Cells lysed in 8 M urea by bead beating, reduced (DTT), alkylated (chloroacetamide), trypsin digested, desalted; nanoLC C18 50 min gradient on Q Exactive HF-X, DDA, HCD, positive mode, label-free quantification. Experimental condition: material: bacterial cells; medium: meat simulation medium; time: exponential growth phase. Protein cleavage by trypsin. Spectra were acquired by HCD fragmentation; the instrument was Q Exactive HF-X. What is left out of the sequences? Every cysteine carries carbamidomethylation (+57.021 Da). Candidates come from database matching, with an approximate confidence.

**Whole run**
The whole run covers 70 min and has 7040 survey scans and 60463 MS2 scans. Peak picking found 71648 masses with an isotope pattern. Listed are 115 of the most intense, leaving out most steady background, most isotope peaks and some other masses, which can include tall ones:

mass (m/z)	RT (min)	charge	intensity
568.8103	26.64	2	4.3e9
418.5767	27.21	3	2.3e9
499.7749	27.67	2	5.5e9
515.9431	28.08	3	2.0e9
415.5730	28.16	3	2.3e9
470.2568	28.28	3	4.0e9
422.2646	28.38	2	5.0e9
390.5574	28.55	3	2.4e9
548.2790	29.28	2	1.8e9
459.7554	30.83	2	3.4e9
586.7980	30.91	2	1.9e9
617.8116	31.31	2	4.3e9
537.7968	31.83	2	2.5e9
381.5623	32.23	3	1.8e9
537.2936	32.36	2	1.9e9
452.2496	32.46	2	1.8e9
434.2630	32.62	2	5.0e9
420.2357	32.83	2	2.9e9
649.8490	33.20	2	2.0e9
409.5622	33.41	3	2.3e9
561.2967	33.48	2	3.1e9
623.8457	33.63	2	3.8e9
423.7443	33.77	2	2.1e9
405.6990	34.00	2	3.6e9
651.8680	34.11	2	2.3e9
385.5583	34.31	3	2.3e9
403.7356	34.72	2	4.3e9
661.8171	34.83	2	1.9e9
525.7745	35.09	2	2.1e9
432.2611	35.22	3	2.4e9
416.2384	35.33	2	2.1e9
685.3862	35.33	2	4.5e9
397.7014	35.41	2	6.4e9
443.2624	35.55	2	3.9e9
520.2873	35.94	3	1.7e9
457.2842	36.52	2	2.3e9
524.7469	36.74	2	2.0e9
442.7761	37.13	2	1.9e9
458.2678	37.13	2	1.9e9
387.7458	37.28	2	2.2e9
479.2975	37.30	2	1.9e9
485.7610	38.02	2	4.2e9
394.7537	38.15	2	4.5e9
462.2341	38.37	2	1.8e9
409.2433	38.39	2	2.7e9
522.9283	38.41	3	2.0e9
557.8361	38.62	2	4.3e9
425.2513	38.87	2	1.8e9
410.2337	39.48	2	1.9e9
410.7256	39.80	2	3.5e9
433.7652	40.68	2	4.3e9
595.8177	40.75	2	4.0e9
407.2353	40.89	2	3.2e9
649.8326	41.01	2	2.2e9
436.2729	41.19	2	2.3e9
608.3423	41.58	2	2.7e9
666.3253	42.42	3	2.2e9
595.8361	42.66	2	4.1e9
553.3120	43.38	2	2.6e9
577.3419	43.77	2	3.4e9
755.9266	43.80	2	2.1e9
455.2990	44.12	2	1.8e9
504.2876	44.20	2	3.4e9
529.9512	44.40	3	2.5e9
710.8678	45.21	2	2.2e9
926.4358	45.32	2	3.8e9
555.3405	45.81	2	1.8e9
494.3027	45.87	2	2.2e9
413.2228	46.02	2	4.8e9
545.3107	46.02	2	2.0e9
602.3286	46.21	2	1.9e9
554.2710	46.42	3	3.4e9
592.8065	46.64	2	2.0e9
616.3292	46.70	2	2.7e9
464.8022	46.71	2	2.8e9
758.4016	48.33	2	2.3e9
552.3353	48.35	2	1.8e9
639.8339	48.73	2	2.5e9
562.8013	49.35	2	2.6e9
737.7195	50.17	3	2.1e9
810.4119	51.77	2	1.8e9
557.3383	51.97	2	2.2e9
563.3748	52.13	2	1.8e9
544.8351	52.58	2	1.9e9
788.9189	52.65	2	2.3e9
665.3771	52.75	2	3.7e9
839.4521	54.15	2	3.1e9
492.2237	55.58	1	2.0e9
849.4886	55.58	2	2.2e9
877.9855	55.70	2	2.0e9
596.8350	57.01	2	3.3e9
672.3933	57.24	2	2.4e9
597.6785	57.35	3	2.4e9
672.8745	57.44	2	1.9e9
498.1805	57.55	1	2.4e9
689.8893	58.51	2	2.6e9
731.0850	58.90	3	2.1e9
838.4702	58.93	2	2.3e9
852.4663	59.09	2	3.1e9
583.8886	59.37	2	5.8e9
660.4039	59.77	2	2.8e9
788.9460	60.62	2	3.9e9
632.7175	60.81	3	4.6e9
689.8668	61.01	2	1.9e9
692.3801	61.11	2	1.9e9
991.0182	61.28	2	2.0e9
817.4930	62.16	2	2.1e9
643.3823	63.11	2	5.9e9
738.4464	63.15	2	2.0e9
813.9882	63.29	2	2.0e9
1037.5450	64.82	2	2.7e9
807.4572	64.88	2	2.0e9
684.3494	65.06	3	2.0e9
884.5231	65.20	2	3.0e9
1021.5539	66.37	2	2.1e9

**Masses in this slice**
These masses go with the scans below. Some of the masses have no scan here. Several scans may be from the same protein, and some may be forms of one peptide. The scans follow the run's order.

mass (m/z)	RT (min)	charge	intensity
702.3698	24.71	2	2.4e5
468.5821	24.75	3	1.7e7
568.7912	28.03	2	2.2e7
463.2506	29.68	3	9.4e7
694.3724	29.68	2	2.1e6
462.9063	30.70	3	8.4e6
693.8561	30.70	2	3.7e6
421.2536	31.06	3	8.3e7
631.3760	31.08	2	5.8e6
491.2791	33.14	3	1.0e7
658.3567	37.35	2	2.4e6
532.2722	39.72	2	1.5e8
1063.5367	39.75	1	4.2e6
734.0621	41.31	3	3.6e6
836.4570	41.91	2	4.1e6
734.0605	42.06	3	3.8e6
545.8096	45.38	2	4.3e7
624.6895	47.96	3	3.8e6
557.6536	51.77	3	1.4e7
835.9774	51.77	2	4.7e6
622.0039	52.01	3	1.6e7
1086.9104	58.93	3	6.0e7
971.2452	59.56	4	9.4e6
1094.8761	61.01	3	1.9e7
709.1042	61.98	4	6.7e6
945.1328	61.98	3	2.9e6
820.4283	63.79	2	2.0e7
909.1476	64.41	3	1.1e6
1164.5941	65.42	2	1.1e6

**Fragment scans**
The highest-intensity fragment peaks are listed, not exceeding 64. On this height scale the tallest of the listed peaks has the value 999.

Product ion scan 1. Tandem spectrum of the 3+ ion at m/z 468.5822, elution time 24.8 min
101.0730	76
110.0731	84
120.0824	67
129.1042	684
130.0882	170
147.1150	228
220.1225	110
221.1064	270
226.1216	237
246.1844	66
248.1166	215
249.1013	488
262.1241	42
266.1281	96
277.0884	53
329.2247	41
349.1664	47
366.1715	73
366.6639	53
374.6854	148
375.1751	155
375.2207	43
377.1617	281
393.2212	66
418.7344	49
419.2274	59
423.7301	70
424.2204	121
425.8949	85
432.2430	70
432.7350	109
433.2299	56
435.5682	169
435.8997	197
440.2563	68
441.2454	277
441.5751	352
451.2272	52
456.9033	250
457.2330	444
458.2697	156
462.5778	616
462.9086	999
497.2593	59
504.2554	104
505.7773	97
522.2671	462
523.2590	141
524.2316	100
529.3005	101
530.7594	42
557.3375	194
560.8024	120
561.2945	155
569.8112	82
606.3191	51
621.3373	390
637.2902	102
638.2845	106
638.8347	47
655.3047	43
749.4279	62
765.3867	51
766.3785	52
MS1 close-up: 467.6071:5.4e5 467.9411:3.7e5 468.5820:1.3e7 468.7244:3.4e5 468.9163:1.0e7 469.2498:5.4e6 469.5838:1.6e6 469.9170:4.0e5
Annotation: 462.9086 precursor-NH3^3 | 129.1042 y1-H2O | 462.5778 precursor-H2O^3 | 249.1013 b2-NH3 | 522.2671 y4 | 621.3373 y5 | 377.1617 b3-NH3 | 147.1150 y1 | 248.1166 b2-H2O | 557.3375 y5-CH4SO | 130.0882 y1-NH3 | 458.2697 y4-CH4SO | 561.2945 y9-NH3^2 | 560.8024 y9-H2O^2 | 432.7350 b7-H2O^2 | 504.2554 y4-H2O | 637.2902 b5-H2O | 524.2316 b4-NH3 | 505.7773 y8^2 | 266.1281 b2 | 425.8949 y10^3 | 110.0731 imm. H | 569.8112 y9^2 | 101.0730 a1 | 423.7301 y7-NH3^2 | 432.2430 y7^2 | 120.0824 imm. F | 246.1844 y2 | 393.2212 y3 | 749.4279 y6 | 497.2593 b8-H2O^2 | 433.2299 b7-NH3^2 | 277.0884 internal EM(ox) | 766.3785 b6-NH3 | 765.3867 b6-H2O | 375.2207 y6^2 | 655.3047 b5 | 262.1241 internal FN | 329.2247 y3-CH4SO
Rank 1: QHQFNKVEM(ox)VK - secure
From: Serine--tRNA ligase (serS, A0A1D2L135)

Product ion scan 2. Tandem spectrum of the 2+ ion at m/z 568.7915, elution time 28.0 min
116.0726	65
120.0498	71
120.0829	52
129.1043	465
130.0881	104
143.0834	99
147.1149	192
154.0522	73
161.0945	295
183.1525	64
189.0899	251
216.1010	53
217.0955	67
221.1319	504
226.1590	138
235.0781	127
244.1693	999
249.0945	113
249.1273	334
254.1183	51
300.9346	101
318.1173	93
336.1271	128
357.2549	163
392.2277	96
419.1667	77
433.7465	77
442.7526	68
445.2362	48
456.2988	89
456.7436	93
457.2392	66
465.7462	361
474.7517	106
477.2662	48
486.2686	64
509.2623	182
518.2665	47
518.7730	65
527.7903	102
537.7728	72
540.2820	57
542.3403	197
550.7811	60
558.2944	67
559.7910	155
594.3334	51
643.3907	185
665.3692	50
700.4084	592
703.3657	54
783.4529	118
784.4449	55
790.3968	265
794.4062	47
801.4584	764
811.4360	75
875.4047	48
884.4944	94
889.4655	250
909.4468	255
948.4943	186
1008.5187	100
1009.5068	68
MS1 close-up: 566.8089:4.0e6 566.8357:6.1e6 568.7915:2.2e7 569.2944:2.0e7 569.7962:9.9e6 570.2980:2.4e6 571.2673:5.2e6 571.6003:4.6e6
Annotation: 244.1693 y2 | 801.4584 y8 | 700.4084 y7 | 129.1043 y1-H2O | 465.7462 y9-H2O^2 | 161.0945 a2 | 189.0899 b2 | 542.3403 y5 | 147.1149 y1 | 948.4943 y9 | 643.3907 y6 | 509.2623 y10-H2O^2 | 357.2549 y3 | 559.7910 precursor-H2O^2 | 226.1590 y2-H2O | 336.1271 b3 | 235.0781 internal SM(ox) | 783.4529 y8-H2O | 249.0945 internal M(ox)T | 474.7517 y9^2 | 130.0881 y1-NH3 | 392.2277 y8-H2O^2 | 884.4944 y9-CH4SO | 318.1173 b3-H2O | 419.1667 b4-H2O | 442.7526 y9-CH4SO^2 | 486.2686 y10-CH4SO^2 | 216.1010 internal GTG | 875.4047 b9-H2O | 518.2665 y10^2
Rank 1: TSM(ox)TGTGQLPK - secure
From: Serine--tRNA ligase (serS, A0A1D2L135)
Likely interfering peptide: KVDEAYGAGVK/2 at m/z 568.81, with 594.3334 y6 | 665.3692 y7 | 909.4468 y9 | 1008.5187 y10

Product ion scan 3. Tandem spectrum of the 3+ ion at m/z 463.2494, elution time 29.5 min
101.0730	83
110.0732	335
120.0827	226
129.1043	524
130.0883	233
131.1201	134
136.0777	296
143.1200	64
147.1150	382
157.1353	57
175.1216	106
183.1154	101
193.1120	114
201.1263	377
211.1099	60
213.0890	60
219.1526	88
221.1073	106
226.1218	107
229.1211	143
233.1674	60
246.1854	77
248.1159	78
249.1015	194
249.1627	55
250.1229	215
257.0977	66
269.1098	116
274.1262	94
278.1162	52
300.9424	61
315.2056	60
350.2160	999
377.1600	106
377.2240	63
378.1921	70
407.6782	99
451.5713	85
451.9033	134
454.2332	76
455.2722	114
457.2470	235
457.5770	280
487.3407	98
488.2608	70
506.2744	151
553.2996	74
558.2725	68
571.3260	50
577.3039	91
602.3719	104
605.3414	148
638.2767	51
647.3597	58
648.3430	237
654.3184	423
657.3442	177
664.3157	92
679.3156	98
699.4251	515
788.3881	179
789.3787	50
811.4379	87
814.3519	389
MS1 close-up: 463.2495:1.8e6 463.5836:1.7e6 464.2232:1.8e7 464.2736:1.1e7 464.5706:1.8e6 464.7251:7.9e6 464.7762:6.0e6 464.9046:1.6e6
Against scan 1, this peptide measures about 16.00 Da lighter. Recurring here: that scan's y1 and y2. Shifted by that mass: scan 1's y3 to 377.2240, y4 to 506.2744, y5 to 605.3414.
Annotation: 129.1043 y1-H2O | 147.1150 y1 | 110.0732 imm. H | 457.5770 precursor-NH3^3 | 457.2470 precursor-H2O^3 | 130.0883 y1-NH3 | 120.0827 imm. F | 249.1015 b2-NH3 | 506.2744 y4 | 605.3414 y5 | 377.1600 b3-NH3 | 101.0730 a1 | 248.1159 b2-H2O | 246.1854 y2 | 553.2996 y9-NH3^2 | 488.2608 y4-H2O | 377.2240 y3 | 638.2767 b5-NH3
Rank 1: QHQFNKVEMVK - secure
From: Serine--tRNA ligase (serS, A0A1D2L135)

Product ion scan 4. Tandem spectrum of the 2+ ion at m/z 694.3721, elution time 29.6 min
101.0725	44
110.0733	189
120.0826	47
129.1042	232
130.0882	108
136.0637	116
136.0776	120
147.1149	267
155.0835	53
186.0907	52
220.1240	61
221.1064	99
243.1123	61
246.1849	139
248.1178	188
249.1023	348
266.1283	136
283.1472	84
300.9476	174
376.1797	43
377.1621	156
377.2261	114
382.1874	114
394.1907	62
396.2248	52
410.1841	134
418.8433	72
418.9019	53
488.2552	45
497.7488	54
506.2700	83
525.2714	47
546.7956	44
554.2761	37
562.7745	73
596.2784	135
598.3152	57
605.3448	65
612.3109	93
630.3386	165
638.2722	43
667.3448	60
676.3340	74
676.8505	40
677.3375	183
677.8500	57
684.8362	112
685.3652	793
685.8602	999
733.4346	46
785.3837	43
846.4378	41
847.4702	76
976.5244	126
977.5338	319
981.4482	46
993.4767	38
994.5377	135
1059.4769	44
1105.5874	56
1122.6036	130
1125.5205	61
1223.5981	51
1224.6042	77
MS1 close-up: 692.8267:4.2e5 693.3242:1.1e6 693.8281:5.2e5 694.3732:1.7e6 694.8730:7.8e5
The same neutral mass as scan 3, at another charge and at about the same time. Recurring here: that scan's y1, y2, y3, y4 and y5.
Annotation: 685.8602 precursor-NH3^2 | 685.3652 precursor-H2O^2 | 249.1023 b2-NH3 | 977.5338 y8-NH3 | 147.1149 y1 | 129.1042 y1-H2O | 110.0733 imm. H | 248.1178 b2-H2O | 630.3386 y10^2 | 377.1621 b3-NH3 | 246.1849 y2 | 266.1283 b2 | 994.5377 y8 | 1122.6036 y9 | 976.5244 y8-H2O | 377.2261 y3 | 130.0882 y1-NH3 | 612.3109 b10-H2O^2 | 506.2700 y4 | 1224.6042 b10-NH3 | 847.4702 y7 | 562.7745 b9-H2O^2 | 605.3448 y5 | 394.1907 b3 | 1125.5205 b9-NH3 | 1105.5874 y9-NH3 | 497.7488 b8-NH3^2 | 1223.5981 b10-H2O | 120.0826 imm. F | 733.4346 y6 | 488.2552 y4-H2O | 101.0725 a1 | 376.1797 b3-H2O | 638.2722 b5-NH3
Rank 1: QHQFNKVEMVK - secure
From: Serine--tRNA ligase (serS, A0A1D2L135)

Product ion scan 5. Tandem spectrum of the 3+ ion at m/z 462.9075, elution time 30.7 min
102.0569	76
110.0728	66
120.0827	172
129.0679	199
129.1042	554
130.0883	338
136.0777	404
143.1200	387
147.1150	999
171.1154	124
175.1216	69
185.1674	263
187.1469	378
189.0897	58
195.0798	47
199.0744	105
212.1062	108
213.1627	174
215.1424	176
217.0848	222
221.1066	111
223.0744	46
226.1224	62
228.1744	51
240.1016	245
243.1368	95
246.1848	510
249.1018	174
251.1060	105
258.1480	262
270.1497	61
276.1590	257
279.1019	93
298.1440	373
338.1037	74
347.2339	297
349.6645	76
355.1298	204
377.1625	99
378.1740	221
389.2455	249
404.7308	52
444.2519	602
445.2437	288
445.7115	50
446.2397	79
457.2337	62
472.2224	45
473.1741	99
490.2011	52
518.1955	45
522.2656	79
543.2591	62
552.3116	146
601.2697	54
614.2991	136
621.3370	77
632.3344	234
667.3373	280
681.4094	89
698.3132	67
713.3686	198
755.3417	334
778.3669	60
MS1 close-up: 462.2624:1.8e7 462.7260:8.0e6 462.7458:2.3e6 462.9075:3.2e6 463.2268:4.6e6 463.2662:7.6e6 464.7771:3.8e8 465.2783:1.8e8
Against scan 1, this peptide measures about 17.02 Da lighter. The peaks in common include that scan's y1, y2, y4 and y5. Shifted by that mass: that scan's b2 to 249.1018.
Annotation: 147.1150 y1 | 129.1042 y1-H2O | 246.1848 y2 | 130.0883 y1-NH3 | 249.1018 b2 | 120.0827 imm. F | 221.1066 a2 | 377.1625 b3 | 522.2656 y4 | 621.3370 y5 | 102.0569 imm. E | 110.0728 imm. H | 457.2337 precursor-NH3^3 | 228.1744 y2-H2O
Rank 1: (pyro)-QHQFNKVEM(ox)VK - secure
From: Serine--tRNA ligase (serS, A0A1D2L135)

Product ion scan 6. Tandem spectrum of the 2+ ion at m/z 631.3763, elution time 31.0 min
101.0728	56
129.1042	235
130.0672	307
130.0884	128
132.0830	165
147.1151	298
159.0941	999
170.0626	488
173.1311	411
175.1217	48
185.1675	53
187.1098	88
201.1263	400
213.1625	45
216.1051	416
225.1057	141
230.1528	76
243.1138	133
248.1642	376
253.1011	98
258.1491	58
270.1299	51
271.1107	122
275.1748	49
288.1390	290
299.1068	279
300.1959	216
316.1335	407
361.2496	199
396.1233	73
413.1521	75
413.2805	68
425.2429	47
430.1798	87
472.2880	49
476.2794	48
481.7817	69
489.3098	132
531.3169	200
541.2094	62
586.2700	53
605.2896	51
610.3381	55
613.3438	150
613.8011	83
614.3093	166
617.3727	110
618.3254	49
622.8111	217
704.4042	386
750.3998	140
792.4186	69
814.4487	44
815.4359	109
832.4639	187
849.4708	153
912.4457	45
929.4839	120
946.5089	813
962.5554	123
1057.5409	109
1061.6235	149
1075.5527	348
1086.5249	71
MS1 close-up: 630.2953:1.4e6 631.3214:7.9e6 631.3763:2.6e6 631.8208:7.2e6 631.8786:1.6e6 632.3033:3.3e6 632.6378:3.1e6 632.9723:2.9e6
Annotation: 173.1311 a2 | 201.1263 b2 | 248.1642 y2 | 147.1151 y1 | 129.1042 y1-H2O | 300.1959 b3 | 531.3169 y9^2 | 361.2496 y3 | 849.4708 y7 | 613.3438 y5 | 1061.6235 y9 | 750.3998 y6 | 130.0884 y1-NH3 | 962.5554 y8 | 230.1528 y2-H2O | 481.7817 y8^2 | 413.2805 b4 | 476.2794 y4 | 425.2429 y7^2
Rank 1: TVVIVHHDLTK - secure
From: Manganese ABC transporter (ATP-binding protein) (mntB, A0A2X0QLX6)
Likely interfering peptide: WENQSQQLTK/2 at m/z 631.32, with 316.1335 b2 | 430.1798 b3 | 489.3098 y4 | 617.3727 y5 | 704.4042 y6 | 832.4639 y7 | 946.5089 y8 | 1075.5527 y9

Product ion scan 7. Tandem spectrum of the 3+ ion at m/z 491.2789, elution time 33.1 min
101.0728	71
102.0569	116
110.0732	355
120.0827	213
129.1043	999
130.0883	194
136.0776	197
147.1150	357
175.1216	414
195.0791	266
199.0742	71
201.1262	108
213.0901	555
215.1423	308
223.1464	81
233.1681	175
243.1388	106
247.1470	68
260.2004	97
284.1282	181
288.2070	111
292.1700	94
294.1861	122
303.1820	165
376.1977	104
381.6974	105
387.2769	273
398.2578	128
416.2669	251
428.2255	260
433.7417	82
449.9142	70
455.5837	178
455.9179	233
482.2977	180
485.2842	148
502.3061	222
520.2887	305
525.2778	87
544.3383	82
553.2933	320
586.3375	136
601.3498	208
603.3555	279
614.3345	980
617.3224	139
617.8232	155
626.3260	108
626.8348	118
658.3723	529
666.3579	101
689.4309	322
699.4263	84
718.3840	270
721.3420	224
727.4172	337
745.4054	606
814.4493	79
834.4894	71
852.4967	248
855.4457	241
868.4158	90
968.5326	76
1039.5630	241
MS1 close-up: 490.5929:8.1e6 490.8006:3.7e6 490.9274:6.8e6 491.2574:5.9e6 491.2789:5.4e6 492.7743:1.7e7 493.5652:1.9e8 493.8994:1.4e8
Annotation: 614.3345 b5 | 745.4054 y7 | 658.3723 y6 | 175.1216 y1 | 727.4172 b6 | 416.2669 y3 | 601.3498 y5 | 303.1820 y2 | 586.3375 a5 | 398.2578 b3 | 102.0569 imm. E | 699.4263 a6 | 814.4493 b7 | 101.0728 imm. Q
Rank 1: RQISELSGGQLQR - secure
From: Manganese ABC transporter (ATP-binding protein) (mntB, A0A2X0QLX6)

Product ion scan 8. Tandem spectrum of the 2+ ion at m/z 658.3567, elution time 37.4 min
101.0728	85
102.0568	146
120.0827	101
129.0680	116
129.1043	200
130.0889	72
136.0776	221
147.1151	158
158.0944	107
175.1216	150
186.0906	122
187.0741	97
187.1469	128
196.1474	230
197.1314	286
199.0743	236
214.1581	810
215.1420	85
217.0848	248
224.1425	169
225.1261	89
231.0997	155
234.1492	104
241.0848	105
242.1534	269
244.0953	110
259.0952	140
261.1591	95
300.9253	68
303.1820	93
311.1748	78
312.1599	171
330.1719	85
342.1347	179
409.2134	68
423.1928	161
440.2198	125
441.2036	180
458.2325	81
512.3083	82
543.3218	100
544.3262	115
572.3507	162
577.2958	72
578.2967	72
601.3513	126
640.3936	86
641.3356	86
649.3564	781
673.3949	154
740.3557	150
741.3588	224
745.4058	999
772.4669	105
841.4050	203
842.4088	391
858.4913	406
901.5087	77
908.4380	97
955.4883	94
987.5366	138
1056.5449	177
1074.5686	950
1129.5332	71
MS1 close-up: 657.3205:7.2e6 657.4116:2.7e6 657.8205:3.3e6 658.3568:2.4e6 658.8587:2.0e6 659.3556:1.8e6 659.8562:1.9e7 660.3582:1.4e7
Against scan 7, this peptide measures about 156.12 Da lighter. Shared peaks include that scan's y1, y2, y5 and y7.
Annotation: 745.4058 y7 | 1074.5686 y10 | 214.1581 a2 | 649.3564 precursor-H2O^2 | 858.4913 y8 | 242.1534 b2 | 217.0848 internal SE | 199.0743 internal SE-H2O | 441.2036 b4-NH3 | 312.1599 b3-NH3 | 224.1425 b2-H2O | 175.1216 y1 | 102.0568 imm. E | 987.5366 y9 | 601.3513 y5 | 440.2198 b4-H2O | 186.0906 internal GQ | 544.3262 y4 | 158.0944 y1-NH3 | 303.1820 y2 | 225.1261 b2-NH3 | 330.1719 internal ISE | 101.0728 a1 | 458.2325 b4 | 311.1748 b3-H2O
Rank 1: QISELSGGQLQR - probable
From: Manganese ABC transporter (ATP-binding protein) (mntB, A0A2X0QLX6)

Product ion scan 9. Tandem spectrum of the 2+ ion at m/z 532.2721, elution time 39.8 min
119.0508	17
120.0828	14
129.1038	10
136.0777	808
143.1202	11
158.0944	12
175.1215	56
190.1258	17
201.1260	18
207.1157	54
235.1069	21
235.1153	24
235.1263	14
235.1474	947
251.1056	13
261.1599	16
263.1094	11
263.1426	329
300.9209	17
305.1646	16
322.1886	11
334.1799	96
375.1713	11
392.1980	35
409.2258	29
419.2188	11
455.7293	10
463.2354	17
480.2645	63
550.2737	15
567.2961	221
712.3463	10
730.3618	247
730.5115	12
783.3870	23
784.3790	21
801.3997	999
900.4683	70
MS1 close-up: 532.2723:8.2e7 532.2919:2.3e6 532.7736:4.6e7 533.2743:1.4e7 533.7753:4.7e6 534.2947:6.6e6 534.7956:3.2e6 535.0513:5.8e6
Annotation: 801.3997 y7 | 235.1474 a2 | 136.0777 imm. Y | 263.1426 b2 | 730.3618 y6 | 567.2961 y5 | 334.1799 b3 | 900.4683 y8 | 480.2645 y4 | 175.1215 y1 | 392.1980 y3-NH3 | 409.2258 y3 | 783.3870 y7-H2O | 784.3790 y7-NH3 | 463.2354 y4-NH3 | 305.1646 y2-NH3 | 550.2737 y5-NH3 | 120.0828 imm. F | 251.1056 internal YS | 158.0944 y1-NH3 | 322.1886 y2 | 712.3463 y6-H2O
Rank 1: YVAYSASFR - secure
From: Serine--tRNA ligase (serS, A0A1D2L135)

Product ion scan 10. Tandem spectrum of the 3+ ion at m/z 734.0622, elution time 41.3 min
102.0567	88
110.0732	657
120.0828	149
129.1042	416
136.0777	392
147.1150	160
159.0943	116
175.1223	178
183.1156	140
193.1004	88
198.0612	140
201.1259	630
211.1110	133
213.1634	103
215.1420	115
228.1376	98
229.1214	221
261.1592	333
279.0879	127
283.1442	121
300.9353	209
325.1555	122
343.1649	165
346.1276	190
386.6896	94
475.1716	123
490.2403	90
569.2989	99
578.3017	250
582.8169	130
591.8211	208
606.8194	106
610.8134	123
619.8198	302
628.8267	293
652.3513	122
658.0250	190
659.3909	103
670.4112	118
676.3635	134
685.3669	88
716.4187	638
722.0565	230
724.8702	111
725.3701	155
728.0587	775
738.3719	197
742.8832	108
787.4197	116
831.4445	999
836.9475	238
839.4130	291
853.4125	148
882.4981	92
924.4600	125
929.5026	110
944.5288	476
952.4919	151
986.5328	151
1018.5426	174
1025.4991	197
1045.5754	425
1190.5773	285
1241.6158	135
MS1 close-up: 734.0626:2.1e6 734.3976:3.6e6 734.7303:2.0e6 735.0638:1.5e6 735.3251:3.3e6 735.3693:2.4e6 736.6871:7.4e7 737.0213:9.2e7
Annotation: 831.4445 y9 | 728.0587 precursor-H2O^3 | 110.0732 imm. H | 716.4187 y8 | 201.1259 a2 | 944.5288 y10 | 1045.5754 y11 | 136.0777 imm. Y | 619.8198 b11-H2O^2 | 628.8267 b11^2 | 578.3017 b10^2 | 836.9475 y16^2 | 229.1214 b2 | 591.8211 y12^2 | 658.0250 y19^3 | 175.1223 y1 | 1018.5426 b9 | 343.1649 b3 | 986.5328 y19^2 | 676.3635 b12-H2O^2 | 211.1110 b2-H2O | 582.8169 y12-H2O^2 | 325.1555 b3-H2O | 787.4197 y15^2 | 215.1420 internal TI | 929.5026 y18^2 | 742.8832 b13^2 | 659.3909 y7 | 569.2989 b10-H2O^2 | 228.1376 internal AVG | 102.0567 a1 | 685.3669 b12^2
Rank 1: EVNGKVEYVHTIN(deam)GSGLAVGR - secure
From: Serine--tRNA ligase (serS, A0A1D2L135)

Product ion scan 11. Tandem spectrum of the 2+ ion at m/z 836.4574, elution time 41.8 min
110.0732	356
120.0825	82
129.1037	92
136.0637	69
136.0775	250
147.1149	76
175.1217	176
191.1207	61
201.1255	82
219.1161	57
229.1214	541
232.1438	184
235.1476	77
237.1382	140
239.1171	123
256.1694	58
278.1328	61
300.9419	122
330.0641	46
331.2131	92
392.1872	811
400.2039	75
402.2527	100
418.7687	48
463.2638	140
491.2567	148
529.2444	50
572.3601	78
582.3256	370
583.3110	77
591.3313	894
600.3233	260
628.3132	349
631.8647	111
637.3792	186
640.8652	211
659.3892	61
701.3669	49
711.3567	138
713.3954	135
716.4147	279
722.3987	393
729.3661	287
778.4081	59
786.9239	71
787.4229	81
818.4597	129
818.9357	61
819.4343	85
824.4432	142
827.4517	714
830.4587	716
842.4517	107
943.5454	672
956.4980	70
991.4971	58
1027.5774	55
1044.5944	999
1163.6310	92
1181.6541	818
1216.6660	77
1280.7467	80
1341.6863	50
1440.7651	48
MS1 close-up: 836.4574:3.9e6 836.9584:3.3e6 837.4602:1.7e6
Against scan 10, the neutral mass is about 528.26 Da lighter. The peaks in common include scan 10's y1, y7 and y8. Moved by the same mass, divided by the ion's charge: scan 10's y19^2 to 722.3987 (y14^2 here).
Annotation: 1044.5944 y11 | 591.3313 y12^2 | 1181.6541 y12 | 392.1872 b3 | 830.4587 y9 | 827.4517 precursor-H2O^2 | 943.5454 y10 | 229.1214 b2 | 722.3987 y14^2 | 582.3256 y12-H2O^2 | 110.0732 imm. H | 628.3132 b5 | 729.3661 b6 | 716.4147 y8 | 600.3233 a5 | 136.0775 imm. Y | 640.8652 y13^2 | 232.1438 y2 | 175.1217 y1 | 491.2567 b4 | 824.4432 b7-H2O | 463.2638 a4 | 237.1382 internal VH | 711.3567 b6-H2O | 713.3954 y14-H2O^2 | 239.1171 internal HT | 631.8647 y13-H2O^2 | 842.4517 b7 | 402.2527 y4 | 331.2131 y3 | 201.1255 a2 | 787.4229 y15^2 13C | 572.3601 y6 | 400.2039 internal YVH | 786.9239 y15^2 | 956.4980 b8 | 659.3892 y7 | 778.4081 y15-NH3^2 | 529.2444 internal EYVH | 1341.6863 b13 | 701.3669 a6 | 1440.7651 b14
Rank 1: VEYVHTINGSGLAVGR - secure
From: Serine--tRNA ligase (serS, A0A1D2L135)

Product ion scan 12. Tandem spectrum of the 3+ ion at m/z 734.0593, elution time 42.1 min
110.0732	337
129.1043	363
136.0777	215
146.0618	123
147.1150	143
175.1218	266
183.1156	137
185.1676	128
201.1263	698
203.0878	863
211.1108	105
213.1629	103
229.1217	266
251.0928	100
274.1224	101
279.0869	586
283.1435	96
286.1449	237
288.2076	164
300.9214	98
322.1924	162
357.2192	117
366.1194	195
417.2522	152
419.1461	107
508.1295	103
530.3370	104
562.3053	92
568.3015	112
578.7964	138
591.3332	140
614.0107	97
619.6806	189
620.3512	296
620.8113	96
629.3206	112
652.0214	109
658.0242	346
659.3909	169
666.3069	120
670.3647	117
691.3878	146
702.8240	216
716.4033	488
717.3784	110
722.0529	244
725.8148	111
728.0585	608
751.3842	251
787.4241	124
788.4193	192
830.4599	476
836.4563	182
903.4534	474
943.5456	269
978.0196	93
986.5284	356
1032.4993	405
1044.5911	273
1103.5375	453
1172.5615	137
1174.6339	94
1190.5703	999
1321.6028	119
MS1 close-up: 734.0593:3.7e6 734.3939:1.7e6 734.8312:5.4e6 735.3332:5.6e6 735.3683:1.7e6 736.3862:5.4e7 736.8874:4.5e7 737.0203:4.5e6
The same precursor as scan 10. A modification may sit on another residue here, which would move the fragments between the two sites. The peaks in common include that scan's b2, y1, y7, y19^2 and y19^3.
Annotation: 201.1263 a2 | 728.0585 precursor-H2O^3 | 830.4599 y9 | 986.5284 y19^2 | 658.0242 y19^3 | 110.0732 imm. H | 1044.5911 y11 | 943.5456 y10 | 175.1218 y1 | 229.1217 b2 | 136.0777 imm. Y | 619.6806 y18^3 | 836.4563 y16^2 | 659.3909 y7 | 591.3332 y12^2 | 578.7964 b10^2 | 357.2192 internal KVE | 629.3206 b11^2 | 211.1108 b2-H2O | 620.8113 b11-NH3^2 | 978.0196 y19-NH3^2
Rank 1: EVN(deam)GKVEYVHTINGSGLAVGR - probable
From: Serine--tRNA ligase (serS, A0A1D2L135)

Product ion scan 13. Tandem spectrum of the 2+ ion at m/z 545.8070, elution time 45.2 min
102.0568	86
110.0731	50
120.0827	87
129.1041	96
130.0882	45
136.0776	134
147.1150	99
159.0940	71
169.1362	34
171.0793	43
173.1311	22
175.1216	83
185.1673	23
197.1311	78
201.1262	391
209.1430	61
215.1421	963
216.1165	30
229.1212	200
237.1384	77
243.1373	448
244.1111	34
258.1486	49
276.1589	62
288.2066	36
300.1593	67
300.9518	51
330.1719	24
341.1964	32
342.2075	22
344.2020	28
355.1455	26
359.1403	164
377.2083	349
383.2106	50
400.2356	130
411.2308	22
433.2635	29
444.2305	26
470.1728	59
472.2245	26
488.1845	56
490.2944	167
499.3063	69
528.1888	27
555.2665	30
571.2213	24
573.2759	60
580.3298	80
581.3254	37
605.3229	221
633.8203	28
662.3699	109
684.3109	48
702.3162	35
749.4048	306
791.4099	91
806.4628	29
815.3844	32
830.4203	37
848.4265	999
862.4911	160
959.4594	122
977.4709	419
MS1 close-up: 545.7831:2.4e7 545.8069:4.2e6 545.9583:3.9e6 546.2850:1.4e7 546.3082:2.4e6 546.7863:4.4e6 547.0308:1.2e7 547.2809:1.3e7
Annotation: 201.1262 a2 | 749.4048 y6 | 229.1212 b2 | 862.4911 y7 | 136.0776 imm. Y | 400.2356 y3 | 662.3699 y5 | 175.1216 y1 | 499.3063 y4 | 383.2106 y3-NH3 | 342.2075 b3 | 411.2308 b4-H2O
Rank 1: DIISYVPQR - secure
From: Manganese ABC transporter (ATP-binding protein) (mntB, A0A2X0QLX6)
Likely interfering peptide: IEGWDITEK/2 at m/z 545.78, with 147.1150 y1 | 243.1373 b2 | 276.1589 y2 | 300.1593 b3 | 377.2083 y3 | 490.2944 y4 | 605.3229 y5 | 791.4099 y6 | 848.4265 y7 | 977.4709 y8

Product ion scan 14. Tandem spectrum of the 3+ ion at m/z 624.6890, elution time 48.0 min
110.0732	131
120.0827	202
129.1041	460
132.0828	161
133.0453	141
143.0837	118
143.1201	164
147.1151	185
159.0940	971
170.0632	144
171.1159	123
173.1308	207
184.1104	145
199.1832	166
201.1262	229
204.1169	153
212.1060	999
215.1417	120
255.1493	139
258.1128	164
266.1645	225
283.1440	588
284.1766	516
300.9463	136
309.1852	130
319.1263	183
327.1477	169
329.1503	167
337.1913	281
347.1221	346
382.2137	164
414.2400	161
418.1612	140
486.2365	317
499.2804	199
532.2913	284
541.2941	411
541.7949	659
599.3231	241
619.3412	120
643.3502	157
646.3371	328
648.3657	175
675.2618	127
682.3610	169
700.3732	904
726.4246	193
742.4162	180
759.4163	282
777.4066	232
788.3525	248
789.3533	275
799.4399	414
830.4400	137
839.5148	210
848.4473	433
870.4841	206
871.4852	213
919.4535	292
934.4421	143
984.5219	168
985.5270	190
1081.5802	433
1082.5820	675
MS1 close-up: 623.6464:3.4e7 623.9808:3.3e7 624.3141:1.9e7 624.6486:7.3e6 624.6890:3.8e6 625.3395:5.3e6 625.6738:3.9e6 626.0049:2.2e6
Annotation: 646.3371 y6 | 919.4535 y8 | 532.2913 y5 | 759.4163 y7 | 839.5148 b7 | 726.4246 b6 | 133.0453 imm. C(cam)
Rank 1: KLENIQIICLNGAQTR picked at isotope +1 - probable
From: Cof-type HAD-IIB family hydrolase (CNY62_03875, A0A1D2L2V6)

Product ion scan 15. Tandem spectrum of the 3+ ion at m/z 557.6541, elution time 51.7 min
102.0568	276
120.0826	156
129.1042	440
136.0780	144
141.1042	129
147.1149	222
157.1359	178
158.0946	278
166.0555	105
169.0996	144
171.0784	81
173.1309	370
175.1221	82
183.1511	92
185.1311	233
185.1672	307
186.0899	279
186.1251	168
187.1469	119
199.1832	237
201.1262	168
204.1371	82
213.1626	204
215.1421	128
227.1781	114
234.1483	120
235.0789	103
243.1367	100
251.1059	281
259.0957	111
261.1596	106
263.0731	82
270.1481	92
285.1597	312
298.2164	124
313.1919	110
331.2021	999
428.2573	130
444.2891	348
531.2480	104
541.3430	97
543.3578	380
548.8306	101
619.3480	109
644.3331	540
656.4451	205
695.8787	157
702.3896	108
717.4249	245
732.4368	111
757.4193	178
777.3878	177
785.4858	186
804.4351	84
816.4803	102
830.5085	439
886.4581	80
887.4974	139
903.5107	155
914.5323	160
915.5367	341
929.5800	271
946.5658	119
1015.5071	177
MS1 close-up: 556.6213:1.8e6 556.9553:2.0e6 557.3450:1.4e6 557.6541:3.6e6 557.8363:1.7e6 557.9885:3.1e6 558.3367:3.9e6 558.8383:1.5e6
Annotation: 331.2021 y3 | 644.3331 b6 | 129.1042 y1-H2O | 543.3578 y5 | 444.2891 y4 | 102.0568 imm. E | 147.1149 y1 | 656.4451 y6 | 785.4858 y7 | 757.4193 b7 | 1015.5071 b9 | 914.5323 y8 | 428.2573 internal KGEL | 234.1483 y2 | 313.1919 y3-H2O | 531.2480 b5 | 886.4581 b8
Rank 1: SEKGELIEEIVLPSK - secure
From: Cof-type HAD-IIB family hydrolase (CNY62_03875, A0A1D2L2V6)

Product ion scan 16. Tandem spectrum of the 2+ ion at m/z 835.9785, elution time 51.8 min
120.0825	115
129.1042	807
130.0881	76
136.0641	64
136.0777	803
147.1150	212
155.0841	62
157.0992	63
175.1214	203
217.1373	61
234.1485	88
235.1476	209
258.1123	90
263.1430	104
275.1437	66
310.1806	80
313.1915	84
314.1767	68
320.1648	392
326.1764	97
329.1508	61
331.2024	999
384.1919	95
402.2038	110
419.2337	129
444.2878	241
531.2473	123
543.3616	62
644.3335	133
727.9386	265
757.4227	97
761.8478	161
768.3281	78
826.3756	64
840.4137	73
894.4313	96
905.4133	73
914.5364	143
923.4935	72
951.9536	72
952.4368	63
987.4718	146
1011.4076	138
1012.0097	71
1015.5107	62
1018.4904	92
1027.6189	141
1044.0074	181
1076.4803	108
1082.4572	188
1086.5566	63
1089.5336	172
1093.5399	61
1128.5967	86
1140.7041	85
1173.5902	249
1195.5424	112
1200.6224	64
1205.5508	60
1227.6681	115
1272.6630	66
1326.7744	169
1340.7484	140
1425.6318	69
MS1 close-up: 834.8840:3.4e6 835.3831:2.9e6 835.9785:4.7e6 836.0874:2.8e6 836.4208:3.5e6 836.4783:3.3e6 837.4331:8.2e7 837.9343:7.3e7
The same neutral mass as scan 15, at another charge and at about the same time. The peaks in common include that scan's b7, b9, y1, y2, y3, y4, y5 and y8.
Annotation: 331.2024 y3 | 129.1042 y1-H2O | 727.9386 y13^2 | 444.2878 y4 | 147.1150 y1 | 1326.7744 y12 | 914.5364 y8 | 1027.6189 y9 | 1340.7484 b12 | 644.3335 b6 | 531.2473 b5 | 1227.6681 b11 | 402.2038 b4 | 757.4227 b7 | 384.1919 b4-H2O | 234.1485 y2 | 1128.5967 b10 | 1140.7041 y10 | 313.1915 y3-H2O | 130.0881 y1-NH3 | 314.1767 y3-NH3 | 1015.5107 b9 | 543.3616 y5
Rank 1: SEKGELIEEIVLPSK - secure
From: Cof-type HAD-IIB family hydrolase (CNY62_03875, A0A1D2L2V6)

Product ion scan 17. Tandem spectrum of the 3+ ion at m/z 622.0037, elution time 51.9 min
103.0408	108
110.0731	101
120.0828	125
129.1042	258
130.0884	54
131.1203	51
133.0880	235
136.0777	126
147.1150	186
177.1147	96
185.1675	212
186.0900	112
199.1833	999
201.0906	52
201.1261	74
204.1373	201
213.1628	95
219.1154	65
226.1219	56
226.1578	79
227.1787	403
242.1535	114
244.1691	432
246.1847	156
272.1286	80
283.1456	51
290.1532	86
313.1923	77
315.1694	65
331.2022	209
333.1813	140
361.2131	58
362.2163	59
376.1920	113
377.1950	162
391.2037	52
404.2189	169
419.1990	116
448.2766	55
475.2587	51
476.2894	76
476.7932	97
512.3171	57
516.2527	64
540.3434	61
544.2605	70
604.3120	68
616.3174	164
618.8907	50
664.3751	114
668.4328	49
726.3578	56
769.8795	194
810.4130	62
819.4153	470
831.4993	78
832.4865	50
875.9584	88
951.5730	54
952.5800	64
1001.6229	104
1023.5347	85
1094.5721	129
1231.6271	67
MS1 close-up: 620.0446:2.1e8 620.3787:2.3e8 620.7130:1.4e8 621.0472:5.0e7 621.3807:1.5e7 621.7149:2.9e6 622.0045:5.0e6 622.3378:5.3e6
Annotation: 199.1833 a2 | 819.4153 y15^2 | 244.1691 y2 | 227.1787 b2 | 129.1042 y1-H2O | 185.1675 internal IV-CO | 331.2022 y3 | 769.8795 y14^2 | 147.1150 y1 | 616.3174 y11^2 | 1094.5721 y10 | 136.0777 imm. Y | 664.3751 y6 | 110.0731 imm. H | 213.1628 internal IV | 875.9584 y16^2 | 1023.5347 y9 | 226.1578 y2-H2O | 313.1923 y3-H2O | 201.1261 internal LS | 1231.6271 y11 | 810.4130 y15-H2O^2 | 726.3578 y13^2 | 130.0884 y1-NH3
Rank 1: IIVSGYHADMIGYLSPK - secure
From: Cof-type HAD-IIB family hydrolase (CNY62_03875, A0A1D2L2V6)

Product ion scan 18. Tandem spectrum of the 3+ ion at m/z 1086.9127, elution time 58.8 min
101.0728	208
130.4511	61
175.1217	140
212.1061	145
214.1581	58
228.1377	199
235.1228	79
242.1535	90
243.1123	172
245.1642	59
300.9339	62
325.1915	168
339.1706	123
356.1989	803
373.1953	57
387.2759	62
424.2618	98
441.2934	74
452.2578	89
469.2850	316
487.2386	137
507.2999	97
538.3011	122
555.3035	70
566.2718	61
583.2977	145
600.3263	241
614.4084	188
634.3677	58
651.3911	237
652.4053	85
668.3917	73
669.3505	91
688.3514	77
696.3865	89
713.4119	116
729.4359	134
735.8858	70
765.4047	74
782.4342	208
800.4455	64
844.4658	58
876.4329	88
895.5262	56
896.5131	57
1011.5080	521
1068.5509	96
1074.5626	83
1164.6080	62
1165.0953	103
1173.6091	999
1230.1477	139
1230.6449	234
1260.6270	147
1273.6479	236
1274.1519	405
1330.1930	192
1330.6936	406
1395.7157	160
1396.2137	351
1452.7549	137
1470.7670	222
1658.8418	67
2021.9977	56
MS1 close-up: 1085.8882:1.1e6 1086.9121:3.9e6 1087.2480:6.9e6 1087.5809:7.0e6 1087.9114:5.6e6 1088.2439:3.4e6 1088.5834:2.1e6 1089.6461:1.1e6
Annotation: 1173.6091 y21^2 | 356.1989 b3 | 1011.5080 y18^2 | 1330.6936 y24^2 13C | 1274.1519 y23^2 13C | 1396.2137 y25^2 13C | 469.2850 b4 | 600.3263 b5 | 1273.6479 y23^2 | 1230.6449 y22^2 13C | 1470.7670 y13 | 782.4342 b7-H2O | 101.0728 imm. Q | 228.1377 b2 | 1330.1930 y24^2 | 614.4084 y5 | 243.1123 internal NQ | 325.1915 internal IPN | 1395.7157 y25^2 | 1260.6270 y11 | 583.2977 b5-NH3 | 212.1061 internal PN | 175.1217 y1 | 1230.1477 y22^2 | 1452.7549 y13-H2O | 487.2386 internal NQLM | 729.4359 y6 | 339.1706 b3-NH3 | 713.4119 b6 | 1165.0953 y21-NH3^2 | 242.1535 internal QL | 452.2578 b4-NH3 | 696.3865 b6-NH3 | 1074.5626 y9 | 235.1228 internal PH | 688.3514 internal PNIPHE | 735.8858 y13^2 | 1658.8418 y15 | 800.4455 b7 | 387.2759 y3 | 844.4658 y7 | 214.1581 internal QL-CO | 373.1953 internal QLM | 2021.9977 y18 | 895.5262 b8-H2O
Rank 1: LNQLMLSIPNIPHESTPIGETEDDNIVIR - secure
From: Serine--tRNA ligase (serS, A0A1D2L135)

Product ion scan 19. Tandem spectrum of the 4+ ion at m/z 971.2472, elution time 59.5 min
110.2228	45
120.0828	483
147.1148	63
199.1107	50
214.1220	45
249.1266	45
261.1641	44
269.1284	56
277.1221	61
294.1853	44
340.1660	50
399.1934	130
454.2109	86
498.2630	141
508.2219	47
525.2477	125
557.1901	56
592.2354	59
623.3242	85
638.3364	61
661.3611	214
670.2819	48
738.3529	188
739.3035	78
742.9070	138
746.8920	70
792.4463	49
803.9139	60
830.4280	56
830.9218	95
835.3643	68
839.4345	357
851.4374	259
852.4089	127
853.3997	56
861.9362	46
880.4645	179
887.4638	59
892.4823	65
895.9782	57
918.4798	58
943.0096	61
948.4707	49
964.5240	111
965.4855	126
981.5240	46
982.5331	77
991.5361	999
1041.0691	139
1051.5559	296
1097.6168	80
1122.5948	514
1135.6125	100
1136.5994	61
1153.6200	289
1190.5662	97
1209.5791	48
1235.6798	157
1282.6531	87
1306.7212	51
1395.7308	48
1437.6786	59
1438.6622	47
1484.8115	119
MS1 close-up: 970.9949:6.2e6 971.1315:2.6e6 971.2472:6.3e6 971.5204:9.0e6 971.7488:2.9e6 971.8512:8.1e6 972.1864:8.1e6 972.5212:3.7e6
Annotation: 991.5361 y17^2 | 120.0828 imm. F | 661.3611 y17^3 | 498.2630 internal PTAEV | 1041.0691 y18^2 | 742.9070 y12^2 | 399.1934 internal PTAE | 965.4855 b8 | 1484.8115 y12 | 1097.6168 y19^2 | 739.3035 b6 | 982.5331 y17-H2O^2 | 892.4823 y15^2 | 147.1148 y1 | 943.0096 y16^2 | 277.1221 b2 | 592.2354 b5 | 792.4463 y13^2 | 249.1266 a2
Rank 1: FEEDAFLIEDNDTFLVPTAEVPVTNYHRDEILK picked at isotope +2 - probable
From: Serine--tRNA ligase (serS, A0A1D2L135)

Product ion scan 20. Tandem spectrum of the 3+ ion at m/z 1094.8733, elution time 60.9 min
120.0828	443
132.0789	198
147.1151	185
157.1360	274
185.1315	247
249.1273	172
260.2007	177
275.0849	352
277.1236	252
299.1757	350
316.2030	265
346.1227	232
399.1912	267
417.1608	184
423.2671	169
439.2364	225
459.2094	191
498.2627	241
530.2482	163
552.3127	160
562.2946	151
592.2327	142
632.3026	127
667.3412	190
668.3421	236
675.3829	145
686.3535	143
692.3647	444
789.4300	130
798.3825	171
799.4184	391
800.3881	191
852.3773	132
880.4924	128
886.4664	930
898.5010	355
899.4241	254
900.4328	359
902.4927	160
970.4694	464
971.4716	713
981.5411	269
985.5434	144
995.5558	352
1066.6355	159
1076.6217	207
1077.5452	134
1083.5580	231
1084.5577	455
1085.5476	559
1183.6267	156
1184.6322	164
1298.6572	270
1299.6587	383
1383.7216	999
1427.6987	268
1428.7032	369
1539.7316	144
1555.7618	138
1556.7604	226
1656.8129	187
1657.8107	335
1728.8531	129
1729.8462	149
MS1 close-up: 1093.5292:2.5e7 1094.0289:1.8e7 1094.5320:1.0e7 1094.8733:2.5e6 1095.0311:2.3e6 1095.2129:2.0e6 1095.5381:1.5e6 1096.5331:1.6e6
Annotation: 1383.7216 y12 | 886.4664 y7 | 1085.5476 y19-H2O^2 | 692.3647 y12^2 | 120.0828 imm. F | 399.1912 internal PTAE | 277.1236 b2 | 498.2627 internal PTAEV | 249.1273 a2 | 985.5434 y8 | 592.2327 b5 | 789.4300 y14-H2O^2
Rank 1: FEEDAFLIEDNDTFLVPTAEVPVTNYHR picked at isotope +1 - uncertain; FEEDAFLIEDN(deam)DTFLVPTAEVPVTNYHR - outside chance
The extra dalton could be deamidation or an isotope peak.
From: Serine--tRNA ligase (serS, A0A1D2L135), if the peptide is right

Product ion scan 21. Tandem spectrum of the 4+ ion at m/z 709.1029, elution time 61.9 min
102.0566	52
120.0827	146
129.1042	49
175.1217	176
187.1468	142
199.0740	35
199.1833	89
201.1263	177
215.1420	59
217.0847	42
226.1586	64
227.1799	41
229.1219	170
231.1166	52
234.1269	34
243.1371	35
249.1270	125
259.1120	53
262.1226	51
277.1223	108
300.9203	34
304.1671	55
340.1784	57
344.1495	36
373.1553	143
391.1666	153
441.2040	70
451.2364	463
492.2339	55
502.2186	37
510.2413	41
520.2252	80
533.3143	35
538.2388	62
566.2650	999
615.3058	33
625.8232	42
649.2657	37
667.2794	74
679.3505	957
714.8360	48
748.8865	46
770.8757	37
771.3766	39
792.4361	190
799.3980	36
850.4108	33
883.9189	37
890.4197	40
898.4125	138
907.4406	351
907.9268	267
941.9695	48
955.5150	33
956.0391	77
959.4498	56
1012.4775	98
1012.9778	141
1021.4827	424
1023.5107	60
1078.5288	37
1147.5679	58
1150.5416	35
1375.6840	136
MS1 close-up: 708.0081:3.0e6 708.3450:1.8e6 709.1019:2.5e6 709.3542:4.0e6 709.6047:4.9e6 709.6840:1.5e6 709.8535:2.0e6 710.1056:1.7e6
Annotation: 566.2650 y4 | 679.3505 y5 | 451.2364 y3 | 1021.4827 b17^2 | 792.4361 y6 | 201.1263 internal DL-CO | 175.1217 y1 | 229.1219 internal DL | 391.1666 b3 | 120.0827 imm. F | 373.1553 b3-H2O | 1012.9778 b17-NH3^2 | 898.4125 b15-H2O^2 | 249.1270 a2 | 277.1223 b2 | 1012.4775 b17-H2O^2 | 199.1833 internal IL-CO | 520.2252 b4-H2O | 667.2794 b5 | 226.1586 internal PK | 538.2388 b4 | 340.1784 y5^2 | 304.1671 y2 | 259.1120 b2-H2O | 102.0566 a1 | 262.1226 internal FN | 217.0847 internal TD | 227.1799 internal IL | 510.2413 a4 | 771.3766 b12^2 13C | 770.8757 b12^2 | 649.2657 b5-H2O | 344.1495 internal DLD | 199.0740 internal TD-H2O | 234.1269 internal FN-CO
Rank 1: EFNFEPKPHWDLGTDLDILDFER - secure
From: Serine--tRNA ligase (serS, A0A1D2L135)

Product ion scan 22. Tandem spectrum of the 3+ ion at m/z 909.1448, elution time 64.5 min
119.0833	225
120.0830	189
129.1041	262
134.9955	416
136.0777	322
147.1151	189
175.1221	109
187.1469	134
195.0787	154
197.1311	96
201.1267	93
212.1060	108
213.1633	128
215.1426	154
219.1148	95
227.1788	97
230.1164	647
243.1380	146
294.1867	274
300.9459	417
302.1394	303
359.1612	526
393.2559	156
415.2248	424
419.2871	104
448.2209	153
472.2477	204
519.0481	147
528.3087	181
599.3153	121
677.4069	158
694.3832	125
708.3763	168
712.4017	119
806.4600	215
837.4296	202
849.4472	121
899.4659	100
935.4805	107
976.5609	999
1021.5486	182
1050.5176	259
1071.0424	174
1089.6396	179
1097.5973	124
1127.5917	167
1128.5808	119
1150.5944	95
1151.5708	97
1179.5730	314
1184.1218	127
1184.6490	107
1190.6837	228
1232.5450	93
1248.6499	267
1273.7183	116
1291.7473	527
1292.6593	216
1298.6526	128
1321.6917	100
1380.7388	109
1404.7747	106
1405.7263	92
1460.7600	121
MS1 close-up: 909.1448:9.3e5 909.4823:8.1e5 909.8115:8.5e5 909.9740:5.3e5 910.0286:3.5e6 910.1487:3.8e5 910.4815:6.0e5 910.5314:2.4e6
Annotation: 230.1164 b2 | 359.1612 b3 | 136.0777 imm. Y | 1179.5730 y10 | 294.1867 y2 | 1248.6499 y21^2 | 129.1041 y1-H2O | 1050.5176 y9 | 1292.6593 y11 | 806.4600 y7 | 472.2477 b4 | 147.1151 y1 | 120.0830 imm. F | 1071.0424 y18^2 | 708.3763 b12-H2O^2 | 1127.5917 y19^2 | 677.4069 y6 | 393.2559 y3 | 1184.1218 y20^2 | 212.1060 b2-H2O | 935.4805 y8 | 197.1311 y3^2 | 1405.7263 y12
Rank 1: TQEILSELDKYLLEDEEGNIVFK - secure
From: Phospholipase A2-like central domain-containing protein (BTBSAS_310006, A0A2X0QXP7)
Likely interfering peptide: SDVLITTIPSFNLLSAK/2 at m/z 910.03, with 302.1394 b3 | 415.2248 b4 | 528.3087 b5 | 976.5609 y9 | 1089.6396 y10 | 1291.7473 y12

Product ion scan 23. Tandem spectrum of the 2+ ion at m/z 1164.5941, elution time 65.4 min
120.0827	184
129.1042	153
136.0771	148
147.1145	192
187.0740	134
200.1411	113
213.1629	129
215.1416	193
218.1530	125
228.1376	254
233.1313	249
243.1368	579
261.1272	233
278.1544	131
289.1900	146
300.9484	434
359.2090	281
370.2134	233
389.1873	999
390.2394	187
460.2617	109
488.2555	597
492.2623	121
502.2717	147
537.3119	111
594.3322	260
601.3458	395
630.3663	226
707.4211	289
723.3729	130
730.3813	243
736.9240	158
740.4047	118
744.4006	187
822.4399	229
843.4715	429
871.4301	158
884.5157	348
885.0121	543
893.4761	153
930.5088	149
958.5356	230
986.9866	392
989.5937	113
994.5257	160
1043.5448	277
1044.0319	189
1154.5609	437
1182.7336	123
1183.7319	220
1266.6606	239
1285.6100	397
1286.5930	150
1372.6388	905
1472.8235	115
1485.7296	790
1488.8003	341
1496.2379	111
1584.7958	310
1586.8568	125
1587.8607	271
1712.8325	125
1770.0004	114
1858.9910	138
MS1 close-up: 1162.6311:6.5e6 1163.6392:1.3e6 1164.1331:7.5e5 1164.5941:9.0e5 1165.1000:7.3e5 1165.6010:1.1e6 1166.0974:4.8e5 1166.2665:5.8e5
Annotation: 389.1873 internal PYQ | 1372.6388 y13 | 1485.7296 y14 | 488.2555 internal PYQV | 243.1368 b2 | 1154.5609 y11 | 843.4715 b7 | 1285.6100 y12 | 601.3458 internal PYQVL | 986.9866 y18^2 | 1584.7958 y15 | 707.4211 y7 | 1043.5448 y19^2 | 594.3322 y6 | 228.1376 internal QV | 233.1313 internal PY-CO | 261.1272 internal PY | 822.4399 y8 | 215.1416 a2 | 147.1145 y1 | 744.4006 b6 | 390.2394 y4 | 120.0827 imm. F | 994.5257 y10 | 129.1042 y1-H2O | 893.4761 y9 | 136.0771 imm. Y | 502.2717 internal LPYQ | 289.1900 y3 | 187.0740 internal AD | 213.1629 internal VL | 218.1530 y2 | 1712.8325 y16 | 200.1411 y2-H2O | 537.3119 y5
Rank 1: LELPYQVLSMCTADLGFTAAK - probable
From: Serine--tRNA ligase (serS, A0A1D2L135)

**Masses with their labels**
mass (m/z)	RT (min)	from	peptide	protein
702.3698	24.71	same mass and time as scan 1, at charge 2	QHQFNKVEM(ox)VK	serS
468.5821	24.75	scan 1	QHQFNKVEM(ox)VK	serS
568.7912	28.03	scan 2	TSM(ox)TGTGQLPK	serS
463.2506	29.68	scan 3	QHQFNKVEMVK	serS
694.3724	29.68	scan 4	QHQFNKVEMVK	serS
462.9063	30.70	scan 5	(pyro)-QHQFNKVEM(ox)VK	serS
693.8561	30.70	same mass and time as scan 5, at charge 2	(pyro)-QHQFNKVEM(ox)VK	serS
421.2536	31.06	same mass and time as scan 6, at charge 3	TVVIVHHDLTK	mntB
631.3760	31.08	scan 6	TVVIVHHDLTK	mntB
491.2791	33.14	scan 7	RQISELSGGQLQR	mntB
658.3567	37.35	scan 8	QISELSGGQLQR	mntB
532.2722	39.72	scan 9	YVAYSASFR	serS
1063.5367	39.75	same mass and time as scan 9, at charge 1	YVAYSASFR	serS
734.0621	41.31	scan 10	EVNGKVEYVHTIN(deam)GSGLAVGR	serS
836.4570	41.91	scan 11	VEYVHTINGSGLAVGR	serS
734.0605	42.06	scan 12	EVN(deam)GKVEYVHTINGSGLAVGR	serS
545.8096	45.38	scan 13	DIISYVPQR	mntB
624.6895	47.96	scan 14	KLENIQIICLNGAQTR picked at isotope +1	Cof-type HAD-IIB family hydrolase (A0A1D2L2V6)
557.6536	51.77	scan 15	SEKGELIEEIVLPSK	Cof-type HAD-IIB family hydrolase (A0A1D2L2V6)
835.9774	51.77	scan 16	SEKGELIEEIVLPSK	Cof-type HAD-IIB family hydrolase (A0A1D2L2V6)
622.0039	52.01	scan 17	IIVSGYHADMIGYLSPK	Cof-type HAD-IIB family hydrolase (A0A1D2L2V6)
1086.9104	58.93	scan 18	LNQLMLSIPNIPHESTPIGETEDDNIVIR	serS
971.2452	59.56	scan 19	FEEDAFLIEDNDTFLVPTAEVPVTNYHRDEILK picked at isotope +2	serS
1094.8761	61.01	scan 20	FEEDAFLIEDNDTFLVPTAEVPVTNYHR picked at isotope +1 (only a guess)	serS, if the peptide is right
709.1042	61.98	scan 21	EFNFEPKPHWDLGTDLDILDFER	serS
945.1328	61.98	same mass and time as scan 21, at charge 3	EFNFEPKPHWDLGTDLDILDFER	serS
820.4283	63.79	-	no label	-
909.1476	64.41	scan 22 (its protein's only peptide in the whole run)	TQEILSELDKYLLEDEEGNIVFK	Phospholipase A2-like central domain-containing protein (A0A2X0QXP7) (rests on one peptide)
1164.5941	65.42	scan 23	LELPYQVLSMCTADLGFTAAK	serS

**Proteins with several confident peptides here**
- Scans 1, 2, 3, 4, 5, 9, 10, 11, 12, 18, 19, 21 and 23: 9 peptides of Serine--tRNA ligase (serS, A0A1D2L135). These scans cover residues 97-125, 132-154, 203-246, 254-262, 278-288, 313-333 and 371-391 of its 424 residues. Scan 20 may belong here too.
- Scans 6, 7, 8 and 13: 4 peptides of Manganese ABC transporter (ATP-binding protein) (mntB, A0A2X0QLX6). These scans cover residues 64-72, 124-136 and 180-190 of its 230 residues.
- Scans 14, 15, 16 and 17: 3 peptides of Cof-type HAD-IIB family hydrolase (CNY62_03875, A0A1D2L2V6). These scans cover residues 57-87 and 173-189 of its 290 residues.